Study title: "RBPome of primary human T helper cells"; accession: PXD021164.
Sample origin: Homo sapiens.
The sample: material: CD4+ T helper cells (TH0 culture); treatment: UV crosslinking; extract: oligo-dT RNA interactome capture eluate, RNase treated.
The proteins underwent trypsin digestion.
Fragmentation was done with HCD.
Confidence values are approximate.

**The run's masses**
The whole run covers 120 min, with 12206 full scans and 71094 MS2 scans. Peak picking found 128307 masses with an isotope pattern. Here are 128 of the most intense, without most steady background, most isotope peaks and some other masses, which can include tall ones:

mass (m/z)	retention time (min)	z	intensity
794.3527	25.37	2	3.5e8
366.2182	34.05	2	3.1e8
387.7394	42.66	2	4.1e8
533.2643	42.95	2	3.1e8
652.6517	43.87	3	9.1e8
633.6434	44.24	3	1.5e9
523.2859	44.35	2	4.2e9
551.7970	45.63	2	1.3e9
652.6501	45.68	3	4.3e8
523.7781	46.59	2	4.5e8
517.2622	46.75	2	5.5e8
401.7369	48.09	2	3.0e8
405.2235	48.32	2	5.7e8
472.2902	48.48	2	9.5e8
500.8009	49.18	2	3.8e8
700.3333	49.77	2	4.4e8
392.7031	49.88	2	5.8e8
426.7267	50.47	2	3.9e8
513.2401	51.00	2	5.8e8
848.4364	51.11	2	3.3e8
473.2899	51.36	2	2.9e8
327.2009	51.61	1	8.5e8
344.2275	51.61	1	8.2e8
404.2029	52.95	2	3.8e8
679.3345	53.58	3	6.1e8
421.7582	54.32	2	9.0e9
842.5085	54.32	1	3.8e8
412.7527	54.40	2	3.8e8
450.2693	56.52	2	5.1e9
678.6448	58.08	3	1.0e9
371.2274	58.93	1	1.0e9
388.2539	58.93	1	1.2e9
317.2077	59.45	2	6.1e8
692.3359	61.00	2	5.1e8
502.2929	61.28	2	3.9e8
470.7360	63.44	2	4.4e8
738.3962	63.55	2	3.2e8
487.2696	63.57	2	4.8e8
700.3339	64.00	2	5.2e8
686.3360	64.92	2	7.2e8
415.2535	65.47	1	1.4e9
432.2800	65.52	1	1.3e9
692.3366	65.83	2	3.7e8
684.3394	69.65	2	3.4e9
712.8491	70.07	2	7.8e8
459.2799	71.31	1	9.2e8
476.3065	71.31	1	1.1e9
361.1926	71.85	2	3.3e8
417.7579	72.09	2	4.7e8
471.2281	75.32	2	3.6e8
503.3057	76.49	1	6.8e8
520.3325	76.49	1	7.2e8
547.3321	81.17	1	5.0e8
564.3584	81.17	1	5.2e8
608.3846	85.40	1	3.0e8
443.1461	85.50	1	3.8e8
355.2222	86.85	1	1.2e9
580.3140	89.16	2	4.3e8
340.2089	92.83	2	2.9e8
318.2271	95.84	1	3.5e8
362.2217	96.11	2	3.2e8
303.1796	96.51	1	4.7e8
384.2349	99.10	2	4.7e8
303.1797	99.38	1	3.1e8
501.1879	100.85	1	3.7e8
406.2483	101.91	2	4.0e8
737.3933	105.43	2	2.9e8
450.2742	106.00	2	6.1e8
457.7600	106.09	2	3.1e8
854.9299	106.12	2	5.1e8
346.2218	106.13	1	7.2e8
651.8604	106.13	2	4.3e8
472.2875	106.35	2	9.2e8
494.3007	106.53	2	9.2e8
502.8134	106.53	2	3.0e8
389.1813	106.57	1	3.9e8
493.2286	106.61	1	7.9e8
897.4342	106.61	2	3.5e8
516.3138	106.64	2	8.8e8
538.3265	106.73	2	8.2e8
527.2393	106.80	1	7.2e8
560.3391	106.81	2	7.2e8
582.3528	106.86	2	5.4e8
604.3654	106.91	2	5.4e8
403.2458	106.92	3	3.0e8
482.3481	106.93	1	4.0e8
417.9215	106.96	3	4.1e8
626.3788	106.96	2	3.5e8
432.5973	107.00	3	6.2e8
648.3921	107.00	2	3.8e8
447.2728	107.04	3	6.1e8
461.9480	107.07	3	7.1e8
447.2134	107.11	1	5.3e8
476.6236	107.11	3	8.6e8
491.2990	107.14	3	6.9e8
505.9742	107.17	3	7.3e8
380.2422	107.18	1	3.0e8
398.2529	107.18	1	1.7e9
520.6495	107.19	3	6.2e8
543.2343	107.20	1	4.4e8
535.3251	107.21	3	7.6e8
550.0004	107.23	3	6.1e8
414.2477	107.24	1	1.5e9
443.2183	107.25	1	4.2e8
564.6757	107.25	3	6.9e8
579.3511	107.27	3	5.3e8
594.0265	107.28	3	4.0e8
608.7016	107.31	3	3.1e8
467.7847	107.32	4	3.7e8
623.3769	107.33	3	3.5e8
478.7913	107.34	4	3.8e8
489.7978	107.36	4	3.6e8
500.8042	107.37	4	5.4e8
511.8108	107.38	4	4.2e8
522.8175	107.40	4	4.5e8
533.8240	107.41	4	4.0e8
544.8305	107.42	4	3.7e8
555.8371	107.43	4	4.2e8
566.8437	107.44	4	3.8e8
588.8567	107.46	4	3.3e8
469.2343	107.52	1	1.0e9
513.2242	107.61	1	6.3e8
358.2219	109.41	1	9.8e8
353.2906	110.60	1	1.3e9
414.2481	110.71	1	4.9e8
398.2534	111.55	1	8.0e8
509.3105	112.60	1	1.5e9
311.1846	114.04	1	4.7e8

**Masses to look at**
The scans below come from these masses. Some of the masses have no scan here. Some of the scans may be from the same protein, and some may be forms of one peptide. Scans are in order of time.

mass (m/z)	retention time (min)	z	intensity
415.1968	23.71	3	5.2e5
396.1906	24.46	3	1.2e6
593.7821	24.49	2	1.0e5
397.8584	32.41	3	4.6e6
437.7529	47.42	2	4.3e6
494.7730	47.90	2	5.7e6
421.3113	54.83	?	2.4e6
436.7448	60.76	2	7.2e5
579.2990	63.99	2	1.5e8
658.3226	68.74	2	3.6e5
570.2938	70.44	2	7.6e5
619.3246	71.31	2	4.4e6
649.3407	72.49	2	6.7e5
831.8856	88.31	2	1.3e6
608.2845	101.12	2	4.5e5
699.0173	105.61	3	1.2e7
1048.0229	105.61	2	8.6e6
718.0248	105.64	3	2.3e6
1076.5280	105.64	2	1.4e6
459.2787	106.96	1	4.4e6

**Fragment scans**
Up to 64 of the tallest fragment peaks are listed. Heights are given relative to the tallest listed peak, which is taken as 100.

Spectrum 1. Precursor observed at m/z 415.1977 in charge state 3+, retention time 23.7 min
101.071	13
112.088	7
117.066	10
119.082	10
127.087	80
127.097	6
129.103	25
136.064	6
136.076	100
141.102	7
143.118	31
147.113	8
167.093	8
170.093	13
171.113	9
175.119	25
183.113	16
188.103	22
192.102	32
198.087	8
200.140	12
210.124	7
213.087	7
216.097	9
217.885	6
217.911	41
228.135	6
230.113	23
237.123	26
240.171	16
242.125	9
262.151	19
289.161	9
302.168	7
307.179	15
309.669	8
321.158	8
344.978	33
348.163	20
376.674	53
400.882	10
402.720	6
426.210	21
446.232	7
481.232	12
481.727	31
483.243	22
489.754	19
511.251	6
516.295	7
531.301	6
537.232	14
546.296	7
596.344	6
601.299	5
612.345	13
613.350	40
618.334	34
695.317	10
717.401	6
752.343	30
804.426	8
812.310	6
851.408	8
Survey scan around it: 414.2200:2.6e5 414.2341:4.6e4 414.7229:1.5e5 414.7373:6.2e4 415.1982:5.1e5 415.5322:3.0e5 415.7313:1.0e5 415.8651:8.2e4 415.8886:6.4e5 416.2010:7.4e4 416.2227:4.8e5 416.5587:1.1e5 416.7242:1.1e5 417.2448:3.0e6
Ion assignments: immonium Q (101.071); immonium R-NH3 (112.088); immonium Y (136.076); y1 (175.119); a2 (237.123); y3++ (242.125); y2 (289.161); y5++ (348.163); y6++ (376.674); y7++ (426.210); y8-H2O++ (481.232); y8-NH3++ (481.727); y3 (483.243); y5 (695.317); y6 (752.343); y7 (851.408)
Leading candidate: YTQVGPDH(+57.02)NR [probable]
From: ATP-dependent RNA helicase A (DHX9, Q08211)

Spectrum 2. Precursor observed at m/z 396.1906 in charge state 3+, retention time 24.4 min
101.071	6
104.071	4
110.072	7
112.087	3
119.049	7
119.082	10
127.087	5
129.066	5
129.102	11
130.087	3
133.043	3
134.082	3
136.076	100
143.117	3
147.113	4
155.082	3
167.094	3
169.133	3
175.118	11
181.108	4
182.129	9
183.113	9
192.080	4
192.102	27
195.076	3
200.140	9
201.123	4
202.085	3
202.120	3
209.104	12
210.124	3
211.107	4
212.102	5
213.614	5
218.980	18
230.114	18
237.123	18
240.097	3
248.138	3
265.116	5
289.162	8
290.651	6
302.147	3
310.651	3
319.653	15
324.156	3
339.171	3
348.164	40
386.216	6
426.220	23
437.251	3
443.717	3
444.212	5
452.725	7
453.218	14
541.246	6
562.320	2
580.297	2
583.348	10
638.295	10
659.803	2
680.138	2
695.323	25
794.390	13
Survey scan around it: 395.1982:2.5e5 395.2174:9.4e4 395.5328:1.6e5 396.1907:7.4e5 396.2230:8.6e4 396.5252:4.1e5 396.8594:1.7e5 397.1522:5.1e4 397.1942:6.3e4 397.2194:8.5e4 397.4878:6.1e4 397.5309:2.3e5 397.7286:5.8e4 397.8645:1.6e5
Against scan 1, this peptide measures about 57.02 Da lighter. Shared peaks include that scan's y1 and y2. Moved by the same mass, divided by the ion's charge: that scan's y3 to 426.220, y3++ to 213.614, y5 to 638.295, y5++ to 319.653, y6 to 695.323.
Ion assignments: immonium Q (101.071); immonium H (110.072); immonium R-NH3 (112.087); int(GP-CO) (127.087); immonium Y (136.076); int(GP) (155.082); y1 (175.118); int(TQ-CO) (202.120); int(TQ-H2O) (212.102); y3++ (213.614); int(TQ) (230.114); a2 (237.123); b2 (265.116); y2 (289.162); y5-H2O++ (310.651); y5++ (319.653); y6++ (348.164); y3 (426.220); y8-H2O++ (452.725); y8-NH3++ (453.218); y4 (541.246); y5 (638.295); y6 (695.323); y7 (794.390)
Leading candidate: YTQVGPDHNR [secure]
From: ATP-dependent RNA helicase A (DHX9, Q08211)

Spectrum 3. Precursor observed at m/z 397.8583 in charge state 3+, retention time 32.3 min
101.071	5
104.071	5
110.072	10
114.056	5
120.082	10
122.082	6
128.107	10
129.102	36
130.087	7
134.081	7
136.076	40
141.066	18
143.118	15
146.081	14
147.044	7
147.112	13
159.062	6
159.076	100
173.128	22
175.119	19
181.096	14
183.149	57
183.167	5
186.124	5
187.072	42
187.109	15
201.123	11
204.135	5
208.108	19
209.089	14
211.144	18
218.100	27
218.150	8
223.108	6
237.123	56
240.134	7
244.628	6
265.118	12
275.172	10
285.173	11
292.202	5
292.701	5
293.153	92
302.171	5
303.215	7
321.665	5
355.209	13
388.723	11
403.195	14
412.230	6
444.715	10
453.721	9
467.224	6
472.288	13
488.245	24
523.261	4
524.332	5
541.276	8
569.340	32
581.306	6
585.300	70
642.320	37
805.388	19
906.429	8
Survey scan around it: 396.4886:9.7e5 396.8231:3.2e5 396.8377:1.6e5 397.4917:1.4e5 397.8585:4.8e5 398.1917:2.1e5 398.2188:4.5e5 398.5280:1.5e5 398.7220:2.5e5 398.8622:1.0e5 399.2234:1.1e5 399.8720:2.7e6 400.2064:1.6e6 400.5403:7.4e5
Ion assignments: immonium H (110.072); y1-H2O (129.102); y1-NH3 (130.087); immonium Y (136.076); y1 (147.112); a2 (159.076); b2 (187.072); y2-NH3 (201.123); y2 (218.150); y5++ (321.665); y6++ (403.195); y3 (412.230); y7-H2O++ (444.715); y7++ (453.721); y4-H2O (523.261); y4 (541.276); y5 (642.320); y6 (805.388); y7 (906.429)
Leading candidate: DAVTYTEH(+57.02)AK [uncertain]; DAVTYTE(+57.02)HAK [outside chance]
From: Histone H4 (H4C1, P62805), if the peptide is right

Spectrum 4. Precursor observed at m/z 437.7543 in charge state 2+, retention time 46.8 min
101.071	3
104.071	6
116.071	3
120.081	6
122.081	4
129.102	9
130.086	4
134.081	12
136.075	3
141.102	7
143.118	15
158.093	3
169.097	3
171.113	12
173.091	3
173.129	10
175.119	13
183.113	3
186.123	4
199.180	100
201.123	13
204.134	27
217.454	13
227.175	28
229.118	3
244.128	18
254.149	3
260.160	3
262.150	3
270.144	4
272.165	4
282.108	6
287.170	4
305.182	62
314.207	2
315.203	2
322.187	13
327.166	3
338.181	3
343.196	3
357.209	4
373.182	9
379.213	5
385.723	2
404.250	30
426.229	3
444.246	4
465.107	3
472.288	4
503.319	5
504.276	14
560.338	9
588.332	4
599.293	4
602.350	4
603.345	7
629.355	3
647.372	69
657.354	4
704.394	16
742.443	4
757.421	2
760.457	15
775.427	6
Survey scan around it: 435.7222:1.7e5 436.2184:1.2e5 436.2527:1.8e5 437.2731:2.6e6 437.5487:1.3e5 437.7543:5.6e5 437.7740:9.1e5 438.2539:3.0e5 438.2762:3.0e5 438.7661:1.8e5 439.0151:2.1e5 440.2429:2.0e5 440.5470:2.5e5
Ion assignments: no assignments
Leading candidate: unknown

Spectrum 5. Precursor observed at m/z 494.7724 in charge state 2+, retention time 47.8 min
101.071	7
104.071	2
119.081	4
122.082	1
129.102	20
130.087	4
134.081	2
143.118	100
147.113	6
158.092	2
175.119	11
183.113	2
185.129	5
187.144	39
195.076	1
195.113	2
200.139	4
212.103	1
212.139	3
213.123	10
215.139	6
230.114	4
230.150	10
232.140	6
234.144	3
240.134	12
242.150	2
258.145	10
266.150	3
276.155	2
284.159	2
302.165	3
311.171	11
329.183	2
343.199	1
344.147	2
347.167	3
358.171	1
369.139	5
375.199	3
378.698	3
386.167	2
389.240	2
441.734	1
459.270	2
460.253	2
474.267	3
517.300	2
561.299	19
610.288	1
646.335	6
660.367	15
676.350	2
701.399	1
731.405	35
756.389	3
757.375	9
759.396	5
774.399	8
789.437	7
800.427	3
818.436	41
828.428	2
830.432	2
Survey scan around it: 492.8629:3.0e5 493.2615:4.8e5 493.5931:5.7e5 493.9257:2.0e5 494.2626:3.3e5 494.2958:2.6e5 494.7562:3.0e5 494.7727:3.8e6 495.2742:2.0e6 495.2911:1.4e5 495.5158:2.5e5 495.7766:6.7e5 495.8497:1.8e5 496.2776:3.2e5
Ion assignments: a1 (143.118); y1-NH3 (158.092); y1 (175.119); a2 (230.150); b2-H2O (240.134); b2 (258.145); b3-H2O (311.171); b3 (329.183); y3-NH3 (358.171); y3 (375.199); y4 (474.267); y5 (561.299); y6 (660.367); y7 (731.405); y8-H2O (800.427); y8 (818.436)
Leading candidate: (+57.02)-ISAVSVAER [probable]
From: ATP-dependent RNA helicase A (DHX9, Q08211)

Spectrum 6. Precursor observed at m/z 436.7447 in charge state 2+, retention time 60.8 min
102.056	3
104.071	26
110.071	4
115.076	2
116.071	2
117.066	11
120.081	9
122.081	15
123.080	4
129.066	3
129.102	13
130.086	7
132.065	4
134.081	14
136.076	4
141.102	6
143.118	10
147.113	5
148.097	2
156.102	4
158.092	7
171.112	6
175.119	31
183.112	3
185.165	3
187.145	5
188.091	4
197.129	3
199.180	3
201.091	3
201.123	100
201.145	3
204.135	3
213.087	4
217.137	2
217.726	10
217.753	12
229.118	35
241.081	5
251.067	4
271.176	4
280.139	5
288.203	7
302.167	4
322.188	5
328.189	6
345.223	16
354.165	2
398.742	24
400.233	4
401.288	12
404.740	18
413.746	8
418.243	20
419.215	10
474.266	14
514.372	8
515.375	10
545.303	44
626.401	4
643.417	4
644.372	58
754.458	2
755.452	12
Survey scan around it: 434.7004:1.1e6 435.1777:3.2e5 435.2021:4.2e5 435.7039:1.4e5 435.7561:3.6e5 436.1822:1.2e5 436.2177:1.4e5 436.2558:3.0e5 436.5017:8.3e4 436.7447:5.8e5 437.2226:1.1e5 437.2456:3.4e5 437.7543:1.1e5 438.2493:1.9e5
Ion assignments: immonium E (102.056); int(VA-CO) (143.118); y1-NH3 (158.092); int(VA) (171.112); y1 (175.119); a2 (201.123); b2 (229.118); y2-NH3 (271.176); y2 (288.203); b3 (328.189); y3 (345.223); y4 (474.266); y5 (545.303); y6 (644.372)
Leading candidate: DIVAEGLR [secure]
From: Fas-activated serine/threonine kinase (FASTK, Q14296)

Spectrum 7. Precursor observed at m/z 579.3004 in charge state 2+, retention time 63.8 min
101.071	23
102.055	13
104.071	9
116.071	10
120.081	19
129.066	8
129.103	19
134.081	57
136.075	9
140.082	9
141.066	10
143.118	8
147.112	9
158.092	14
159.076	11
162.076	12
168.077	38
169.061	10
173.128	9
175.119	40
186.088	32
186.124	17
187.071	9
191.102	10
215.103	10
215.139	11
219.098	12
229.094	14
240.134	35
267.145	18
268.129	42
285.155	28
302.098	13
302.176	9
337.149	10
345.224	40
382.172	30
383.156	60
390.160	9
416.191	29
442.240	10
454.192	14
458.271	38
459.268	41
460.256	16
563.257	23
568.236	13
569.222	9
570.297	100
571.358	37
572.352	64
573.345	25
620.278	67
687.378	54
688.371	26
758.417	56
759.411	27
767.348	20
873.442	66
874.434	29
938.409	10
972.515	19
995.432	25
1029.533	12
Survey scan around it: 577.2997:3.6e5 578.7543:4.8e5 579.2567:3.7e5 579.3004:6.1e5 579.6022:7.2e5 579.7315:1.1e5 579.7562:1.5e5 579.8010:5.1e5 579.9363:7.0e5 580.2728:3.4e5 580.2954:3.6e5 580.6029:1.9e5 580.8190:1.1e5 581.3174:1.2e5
Ion assignments: a1 (101.071); a2 (158.092); int(DA-CO) (159.076); b2-H2O (168.077); b2-NH3 (169.061); y1 (175.119); b2 (186.088); int(DA) (187.071); int(VD) (215.103); b3-H2O (267.145); b3-NH3 (268.129); b3 (285.155); int(DAD) (302.098); y3 (345.224); b4-H2O (382.172); b4-NH3 (383.156); y4-NH3 (442.240); b5-NH3 (454.192); y4 (459.268); b6-H2O (568.236); b6-NH3 (569.222); prec-H2O++ (570.297); y5 (572.352); y6 (687.378); y7 (758.417); y8 (873.442); y9 (972.515); y10 (1029.533)
Leading candidate: QGVDADINGLR [secure]
From: Keratin, type I cytoskeletal 9 (KRT9, P35527) (or a close relative), a common contaminant

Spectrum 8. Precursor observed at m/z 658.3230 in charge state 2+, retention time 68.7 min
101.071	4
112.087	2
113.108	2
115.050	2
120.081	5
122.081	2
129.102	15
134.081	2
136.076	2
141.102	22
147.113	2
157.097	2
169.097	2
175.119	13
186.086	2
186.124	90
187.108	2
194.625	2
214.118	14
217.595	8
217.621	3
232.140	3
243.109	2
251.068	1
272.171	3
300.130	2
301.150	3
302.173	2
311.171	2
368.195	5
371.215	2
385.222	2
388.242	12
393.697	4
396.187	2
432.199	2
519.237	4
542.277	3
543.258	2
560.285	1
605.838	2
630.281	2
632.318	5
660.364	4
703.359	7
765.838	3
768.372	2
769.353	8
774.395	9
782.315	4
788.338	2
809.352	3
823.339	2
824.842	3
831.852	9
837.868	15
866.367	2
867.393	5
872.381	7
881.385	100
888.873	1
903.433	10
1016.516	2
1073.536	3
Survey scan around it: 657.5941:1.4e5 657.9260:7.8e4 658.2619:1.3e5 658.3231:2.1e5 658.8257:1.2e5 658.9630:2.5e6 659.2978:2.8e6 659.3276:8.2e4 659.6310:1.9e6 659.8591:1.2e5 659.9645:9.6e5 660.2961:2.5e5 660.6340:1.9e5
Ion assignments: immonium Q (101.071); immonium R-NH3 (112.087); b2 (115.050); y1 (175.119); b3 (243.109); y2 (272.171); b4 (300.130); b5-NH3 (396.187); y3 (432.199); y4 (519.237); y5 (632.318); y6 (703.359); y7 (774.395); y8 (903.433); y9 (1016.516); y10 (1073.536)
Leading candidate: GGQGLEAALSC(+57.02)PR [probable]
From: Fas-activated serine/threonine kinase (FASTK, Q14296)

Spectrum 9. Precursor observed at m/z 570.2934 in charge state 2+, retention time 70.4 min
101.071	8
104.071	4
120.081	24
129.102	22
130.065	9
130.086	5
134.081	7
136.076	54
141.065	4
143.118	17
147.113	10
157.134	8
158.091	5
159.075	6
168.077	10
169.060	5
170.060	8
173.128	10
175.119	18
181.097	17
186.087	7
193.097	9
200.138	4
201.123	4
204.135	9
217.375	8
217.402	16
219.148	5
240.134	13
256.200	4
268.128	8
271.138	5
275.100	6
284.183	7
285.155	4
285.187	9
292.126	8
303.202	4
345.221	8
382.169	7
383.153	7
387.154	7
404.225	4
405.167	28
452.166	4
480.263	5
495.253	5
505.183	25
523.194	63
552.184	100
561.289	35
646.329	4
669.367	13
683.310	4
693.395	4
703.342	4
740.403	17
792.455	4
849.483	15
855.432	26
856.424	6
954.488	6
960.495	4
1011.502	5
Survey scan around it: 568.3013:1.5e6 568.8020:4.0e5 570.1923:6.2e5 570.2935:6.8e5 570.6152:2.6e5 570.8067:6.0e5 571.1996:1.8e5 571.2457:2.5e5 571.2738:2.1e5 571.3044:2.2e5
Relative to scan 7, the neutral mass is about 18.01 Da lighter. Recurring here: that scan's b2, b3, y1 and y3. Moved by the same mass: that scan's y6 to 669.367, y7 to 740.403, y8 to 855.432, y9 to 954.488.
Ion assignments: a1 (101.071); a2 (158.091); b2-H2O (168.077); b2-NH3 (169.060); y1 (175.119); b2 (186.087); b3-NH3 (268.128); b3 (285.155); y3 (345.221); b4-H2O (382.169); b4-NH3 (383.153); prec-H2O++ (561.289); y6 (669.367); y7 (740.403); y8 (855.432); y9 (954.488)
Leading candidate: QGVDAD(-18.01)INGLR [probable]
From: Keratin, type I cytoskeletal 9 (KRT9, P35527) (or a close relative), a common contaminant

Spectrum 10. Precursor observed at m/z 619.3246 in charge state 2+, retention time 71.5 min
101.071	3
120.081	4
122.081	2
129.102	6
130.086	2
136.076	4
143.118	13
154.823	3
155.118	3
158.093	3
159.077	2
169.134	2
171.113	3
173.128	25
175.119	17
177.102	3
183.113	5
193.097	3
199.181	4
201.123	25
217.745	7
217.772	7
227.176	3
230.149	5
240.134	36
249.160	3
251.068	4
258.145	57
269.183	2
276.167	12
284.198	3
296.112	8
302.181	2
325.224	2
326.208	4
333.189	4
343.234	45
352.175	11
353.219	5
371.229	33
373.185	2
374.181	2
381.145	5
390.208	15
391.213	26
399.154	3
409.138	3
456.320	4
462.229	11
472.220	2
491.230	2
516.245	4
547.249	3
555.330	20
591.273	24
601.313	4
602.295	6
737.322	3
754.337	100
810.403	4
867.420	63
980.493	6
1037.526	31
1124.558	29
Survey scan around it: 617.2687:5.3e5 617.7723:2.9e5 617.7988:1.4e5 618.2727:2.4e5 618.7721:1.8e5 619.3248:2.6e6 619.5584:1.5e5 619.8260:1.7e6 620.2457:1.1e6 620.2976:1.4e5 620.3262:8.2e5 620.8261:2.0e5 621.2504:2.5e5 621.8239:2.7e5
Ion assignments: immonium Y (136.076); int(GL-CO) (143.118); y1-NH3 (158.093); int(GL) (171.113); a2 (173.128); y1 (175.119); b2-H2O (183.113); int(LI-CO) (199.181); b2 (201.123); int(LI) (227.176); a3 (230.149); b3-H2O (240.134); b3 (258.145); y2 (276.167); int(GLI) (284.198); a4 (343.234); b4-H2O (353.219); b4 (371.229); y3 (462.229); y4 (591.273); y5 (754.337); y6 (867.420); y8 (1037.526); y9 (1124.558)
Leading candidate: ISGLIYEE(+57.02)TR [favoured]
From: Histone H4 (H4C1, P62805), if the peptide is right

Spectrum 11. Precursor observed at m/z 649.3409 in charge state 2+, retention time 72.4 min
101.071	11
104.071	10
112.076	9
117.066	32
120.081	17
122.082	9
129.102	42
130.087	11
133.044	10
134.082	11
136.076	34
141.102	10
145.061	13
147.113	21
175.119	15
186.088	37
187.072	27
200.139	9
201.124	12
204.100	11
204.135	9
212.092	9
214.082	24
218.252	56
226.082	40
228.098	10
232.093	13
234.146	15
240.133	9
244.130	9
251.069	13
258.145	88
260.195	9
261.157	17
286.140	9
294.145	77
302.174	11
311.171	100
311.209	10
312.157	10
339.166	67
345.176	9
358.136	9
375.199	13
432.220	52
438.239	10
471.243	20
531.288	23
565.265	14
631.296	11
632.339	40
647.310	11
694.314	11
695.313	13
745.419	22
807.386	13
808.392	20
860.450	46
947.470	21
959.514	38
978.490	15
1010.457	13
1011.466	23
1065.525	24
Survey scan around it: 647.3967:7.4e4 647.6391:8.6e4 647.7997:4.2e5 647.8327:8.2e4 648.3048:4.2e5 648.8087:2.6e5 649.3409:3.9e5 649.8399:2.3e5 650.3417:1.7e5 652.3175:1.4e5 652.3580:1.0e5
Ion assignments: immonium Q (101.071); y1-H2O (129.102); y1-NH3 (130.087); y1 (147.113); b2 (226.082); int(TVG-H2O) (240.133); y2-NH3 (244.130); int(TVG) (258.145); y2 (261.157); a3 (311.171); b3 (339.166); y3 (375.199); y4 (432.220); b4 (438.239); y5 (531.288); y6 (632.339); y7 (745.419); y8 (860.450); y9 (959.514)
Leading candidate: D(-18.01)QIVDLTVGNNK [probable]
From: Keratin, type I cytoskeletal 9 (KRT9, P35527) (or a close relative), a common contaminant

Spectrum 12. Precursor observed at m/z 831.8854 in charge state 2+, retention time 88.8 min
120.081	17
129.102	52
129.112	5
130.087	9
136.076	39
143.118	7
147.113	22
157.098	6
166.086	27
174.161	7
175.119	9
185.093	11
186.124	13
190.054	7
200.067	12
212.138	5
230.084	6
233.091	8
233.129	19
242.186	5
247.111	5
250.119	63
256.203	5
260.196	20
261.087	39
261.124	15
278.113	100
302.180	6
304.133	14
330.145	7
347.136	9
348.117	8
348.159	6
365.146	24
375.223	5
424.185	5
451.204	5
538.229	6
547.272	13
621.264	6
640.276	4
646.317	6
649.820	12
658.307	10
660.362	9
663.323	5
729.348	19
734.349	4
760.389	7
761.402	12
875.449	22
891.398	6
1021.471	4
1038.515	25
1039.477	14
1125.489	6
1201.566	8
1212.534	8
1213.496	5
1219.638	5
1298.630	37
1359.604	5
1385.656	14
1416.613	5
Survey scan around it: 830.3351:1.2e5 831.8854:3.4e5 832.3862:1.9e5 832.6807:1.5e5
Ion assignments: y1-H2O (129.102); y1-NH3 (130.087); immonium Y (136.076); y1 (147.113); int(SP-CO) (157.098); int(SP) (185.093); int(PY-CO) (233.129); y2-H2O (242.186); a2 (250.119); y2 (260.196); b2-NH3 (261.087); int(PY) (261.124); b2 (278.113); b3-H2O (347.136); b3-NH3 (348.117); b3 (365.146); y3 (375.223); int(PYY) (424.185); int(PYYN) (538.229); y4 (547.272); y10++ (649.820); y5 (660.362); y6 (761.402); y7 (875.449); y8-NH3 (1021.471); y8 (1038.515); y9 (1201.566); y10 (1298.630); y11 (1385.656)
Leading candidate: NYSPYYNTID(+57.02)DLK [favoured]
From: Keratin, type I cytoskeletal 9 (KRT9, P35527) (or a close relative), a common contaminant, if the peptide is right

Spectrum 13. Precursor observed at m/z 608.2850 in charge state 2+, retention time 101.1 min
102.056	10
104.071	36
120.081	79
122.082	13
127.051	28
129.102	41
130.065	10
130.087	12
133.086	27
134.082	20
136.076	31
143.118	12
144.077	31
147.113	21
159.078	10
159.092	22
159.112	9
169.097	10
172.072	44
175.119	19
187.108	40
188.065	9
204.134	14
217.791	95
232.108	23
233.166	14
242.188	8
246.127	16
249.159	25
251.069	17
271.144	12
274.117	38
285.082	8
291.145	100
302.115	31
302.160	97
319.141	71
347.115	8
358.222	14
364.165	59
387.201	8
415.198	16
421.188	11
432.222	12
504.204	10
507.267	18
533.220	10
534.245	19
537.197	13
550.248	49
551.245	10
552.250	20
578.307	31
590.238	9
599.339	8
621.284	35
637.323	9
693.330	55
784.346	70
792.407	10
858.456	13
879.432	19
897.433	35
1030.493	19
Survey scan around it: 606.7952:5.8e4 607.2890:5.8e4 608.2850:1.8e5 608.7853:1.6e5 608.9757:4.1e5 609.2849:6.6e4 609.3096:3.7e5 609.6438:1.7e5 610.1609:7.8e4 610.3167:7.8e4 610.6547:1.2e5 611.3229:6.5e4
Ion assignments: immonium F (120.081); y1-H2O (129.102); y1-NH3 (130.087); immonium Y (136.076); a1 (144.077); y1 (147.113); immonium W (159.092); b1 (172.072); y2-NH3 (187.108); y2 (204.134); a2 (291.145); b2-NH3 (302.115); b2 (319.141); int(WC(+57.02)) (347.115); y3 (364.165); b3-NH3 (415.198); int(YAW) (421.188); b3 (432.222); y4-NH3 (533.220); y4 (550.248); y5 (621.284); y6 (784.346); y7 (897.433)
Leading candidate: (+57.02)-NFLYAWC(+57.02)GK [favoured]
From: ATP-dependent RNA helicase A (DHX9, Q08211), if the peptide is right

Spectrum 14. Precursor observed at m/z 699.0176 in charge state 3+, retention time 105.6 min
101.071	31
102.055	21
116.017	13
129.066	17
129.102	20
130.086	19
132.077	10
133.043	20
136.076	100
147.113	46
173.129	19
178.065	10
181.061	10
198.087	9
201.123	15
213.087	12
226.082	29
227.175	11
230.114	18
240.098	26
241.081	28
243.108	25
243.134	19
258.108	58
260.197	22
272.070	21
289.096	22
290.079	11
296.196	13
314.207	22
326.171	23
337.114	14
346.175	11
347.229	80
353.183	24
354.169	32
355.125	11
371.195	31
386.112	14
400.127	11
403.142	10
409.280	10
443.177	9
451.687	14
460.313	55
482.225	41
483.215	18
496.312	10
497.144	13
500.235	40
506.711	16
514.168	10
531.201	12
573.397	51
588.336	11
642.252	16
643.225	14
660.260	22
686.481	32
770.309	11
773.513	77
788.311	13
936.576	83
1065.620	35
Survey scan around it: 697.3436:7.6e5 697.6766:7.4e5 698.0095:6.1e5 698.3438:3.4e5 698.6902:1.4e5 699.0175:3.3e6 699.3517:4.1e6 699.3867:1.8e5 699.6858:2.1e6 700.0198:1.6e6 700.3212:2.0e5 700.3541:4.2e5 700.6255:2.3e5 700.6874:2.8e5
Ion assignments: a1 (101.071); immonium E (102.055); y1-H2O (129.102); y1-NH3 (130.086); immonium C(cam) (133.043); immonium Y (136.076); y1 (147.113); int(SL-CO) (173.129); int(SL) (201.123); int(LL) (227.175); a2 (230.114); b2-H2O (240.098); b2-NH3 (241.081); int(QN) (243.108); int(EI) (243.134); b2 (258.108); y2 (260.197); int(EC(+57.02)-H2O) (272.070); int(C(+57.02)Q) (289.096); int(EC(+57.02)) (290.079); int(SLL-H2O) (296.196); int(SLL) (314.207); y3 (347.229); b3-H2O (353.183); b3-NH3 (354.169); b3 (371.195); int(C(+57.02)QN) (403.142); y4 (460.313); b4-H2O (482.225); b4 (500.235); int(C(+57.02)QNQ) (531.201); y5 (573.397); y10-H2O++ (588.336); b5-H2O (642.252); b5 (660.260); y6 (686.481); b6-H2O (770.309); y7 (773.513); y8 (936.576); y9 (1065.620)
Leading candidate: QEIEC(+57.02)QNQEYSLLLSIK [secure]
From: Keratin, type I cytoskeletal 9 (KRT9, P35527) (or a close relative), a common contaminant

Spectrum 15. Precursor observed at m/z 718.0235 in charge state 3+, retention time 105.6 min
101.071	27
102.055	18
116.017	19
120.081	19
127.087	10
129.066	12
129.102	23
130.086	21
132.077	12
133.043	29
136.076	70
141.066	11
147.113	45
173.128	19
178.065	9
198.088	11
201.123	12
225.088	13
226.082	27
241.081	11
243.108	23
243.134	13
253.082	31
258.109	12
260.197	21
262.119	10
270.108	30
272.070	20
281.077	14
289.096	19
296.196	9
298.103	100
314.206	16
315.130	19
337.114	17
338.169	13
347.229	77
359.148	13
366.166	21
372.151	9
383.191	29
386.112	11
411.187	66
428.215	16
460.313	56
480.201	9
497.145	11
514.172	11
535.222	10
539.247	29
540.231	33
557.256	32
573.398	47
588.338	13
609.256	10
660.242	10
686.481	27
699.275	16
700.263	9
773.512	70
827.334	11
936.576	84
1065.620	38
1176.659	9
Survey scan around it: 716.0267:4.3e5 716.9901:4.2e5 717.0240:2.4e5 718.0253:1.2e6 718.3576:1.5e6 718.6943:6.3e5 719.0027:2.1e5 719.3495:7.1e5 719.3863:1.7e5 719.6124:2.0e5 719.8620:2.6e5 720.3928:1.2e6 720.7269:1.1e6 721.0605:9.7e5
Compared with scan 14, this peptide measures about 57.02 Da heavier. The peaks in common include that scan's y2, y3, y4, y5, y6, y7, y8 and y9. Moved by the same mass: that scan's b2 to 315.130, b3 to 428.215, b4 to 557.256.
Ion assignments: a1 (101.071); immonium E (102.055); y1-H2O (129.102); y1-NH3 (130.086); immonium C(cam) (133.043); immonium Y (136.076); y1 (147.113); int(SL-CO) (173.128); int(SL) (201.123); int(QN) (243.108); int(IE) (243.134); int(QE) (258.109); y2 (260.197); int(C(+57.02)Q) (289.096); int(SLL-H2O) (296.196); b2-NH3 (298.103); int(SLL) (314.206); b2 (315.130); y3 (347.229); int(NQE) (372.151); b3-NH3 (411.187); b3 (428.215); y4 (460.313); b4-H2O (539.247); b4-NH3 (540.231); b4 (557.256); y5 (573.398); y10-H2O++ (588.338); y6 (686.481); b5-H2O (699.275); b5-NH3 (700.263); y7 (773.512); b6-H2O (827.334); y8 (936.576); y9 (1065.620); y10-NH3 (1176.659)
Leading candidate: QE(+57.02)IEC(+57.02)QNQEYSLLLSIK [favoured]
From: Keratin, type I cytoskeletal 9 (KRT9, P35527) (or a close relative), a common contaminant, if the peptide is right

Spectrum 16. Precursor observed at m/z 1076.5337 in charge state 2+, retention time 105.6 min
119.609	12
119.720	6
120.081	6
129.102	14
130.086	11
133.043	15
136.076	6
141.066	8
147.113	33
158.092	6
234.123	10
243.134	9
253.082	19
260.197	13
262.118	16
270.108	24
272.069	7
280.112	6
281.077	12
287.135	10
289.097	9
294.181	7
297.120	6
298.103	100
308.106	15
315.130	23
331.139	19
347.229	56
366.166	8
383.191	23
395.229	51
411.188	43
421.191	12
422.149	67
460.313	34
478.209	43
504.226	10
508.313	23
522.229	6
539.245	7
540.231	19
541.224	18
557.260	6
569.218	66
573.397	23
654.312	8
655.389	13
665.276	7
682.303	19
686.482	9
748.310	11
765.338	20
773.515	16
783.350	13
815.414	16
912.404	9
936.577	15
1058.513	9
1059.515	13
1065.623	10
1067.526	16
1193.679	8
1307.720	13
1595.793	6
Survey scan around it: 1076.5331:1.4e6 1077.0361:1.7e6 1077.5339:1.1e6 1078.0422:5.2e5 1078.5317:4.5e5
Against scan 14, the neutral mass is about 57.02 Da heavier. Recurring here: scan 14's y2, y3, y4, y5, y6, y7, y8 and y9. Moved by the same mass: scan 14's b2 to 315.130, b4 to 557.260.
Ion assignments: y1-H2O (129.102); y1-NH3 (130.086); immonium C(cam) (133.043); immonium Y (136.076); y1 (147.113); int(IE) (243.134); y2 (260.197); a2 (287.135); int(C(+57.02)Q) (289.097); b2-H2O (297.120); b2-NH3 (298.103); b2 (315.130); y3 (347.229); b3-NH3 (411.188); y4 (460.313); b4-H2O (539.245); b4-NH3 (540.231); b4 (557.260); y5 (573.397); y6 (686.482); y7 (773.515); y8 (936.577); y9 (1065.623); prec-H2O++ (1067.526); y10 (1193.679); y11 (1307.720)
Leading candidate: QE(+57.02)IEC(+57.02)QNQEYSLLLSIK [favoured]
From: Keratin, type I cytoskeletal 9 (KRT9, P35527) (or a close relative), a common contaminant, if the peptide is right

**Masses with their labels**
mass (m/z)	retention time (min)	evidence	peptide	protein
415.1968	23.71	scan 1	YTQVGPDH(+57.02)NR	DHX9
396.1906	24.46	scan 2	YTQVGPDHNR	DHX9
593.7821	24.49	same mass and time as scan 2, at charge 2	YTQVGPDHNR	DHX9
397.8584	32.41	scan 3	DAVTYTEH(+57.02)AK (only a guess)	H4C1, if the peptide is right
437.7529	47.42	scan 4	unassigned	-
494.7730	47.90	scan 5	(+57.02)-ISAVSVAER	DHX9
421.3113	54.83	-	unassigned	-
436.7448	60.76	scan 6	DIVAEGLR	FASTK
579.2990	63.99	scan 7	QGVDADINGLR	KRT9 (or a close relative), a contaminant
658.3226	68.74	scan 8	GGQGLEAALSC(+57.02)PR	FASTK
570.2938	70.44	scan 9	QGVDAD(-18.01)INGLR	KRT9 (or a close relative), a contaminant
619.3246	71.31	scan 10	ISGLIYEE(+57.02)TR (uncertain)	H4C1, if the peptide is right
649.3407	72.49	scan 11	D(-18.01)QIVDLTVGNNK	KRT9 (or a close relative), a contaminant
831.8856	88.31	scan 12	NYSPYYNTID(+57.02)DLK (uncertain)	KRT9 (or a close relative), a contaminant, if the peptide is right
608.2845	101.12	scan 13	(+57.02)-NFLYAWC(+57.02)GK (uncertain)	DHX9, if the peptide is right
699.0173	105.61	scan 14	QEIEC(+57.02)QNQEYSLLLSIK	KRT9 (or a close relative), a contaminant
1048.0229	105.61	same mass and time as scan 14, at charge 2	QEIEC(+57.02)QNQEYSLLLSIK	KRT9 (or a close relative), a contaminant
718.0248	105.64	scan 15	QE(+57.02)IEC(+57.02)QNQEYSLLLSIK (uncertain)	KRT9 (or a close relative), a contaminant, if the peptide is right
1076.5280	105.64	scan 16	QE(+57.02)IEC(+57.02)QNQEYSLLLSIK (uncertain)	KRT9 (or a close relative), a contaminant, if the peptide is right
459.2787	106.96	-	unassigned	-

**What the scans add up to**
- Scans 1, 2 and 5: 2 peptides of ATP-dependent RNA helicase A (DHX9, Q08211). These scans cover residues 200-209 and 448-456 of its 1270 residues. Scan 13 may belong here too.
- Scans 6 and 8: 2 peptides of Fas-activated serine/threonine kinase (FASTK, Q14296). These scans cover residues 202-214 and 403-410 of its 549 residues.
- Scans 7, 9, 11 and 14: 3 peptides of Keratin, type I cytoskeletal 9 (KRT9, P35527), a common contaminant. These scans cover residues 213-224, 251-261 and 428-444 of its 623 residues. Scans 12, 15 and 16 may belong here too.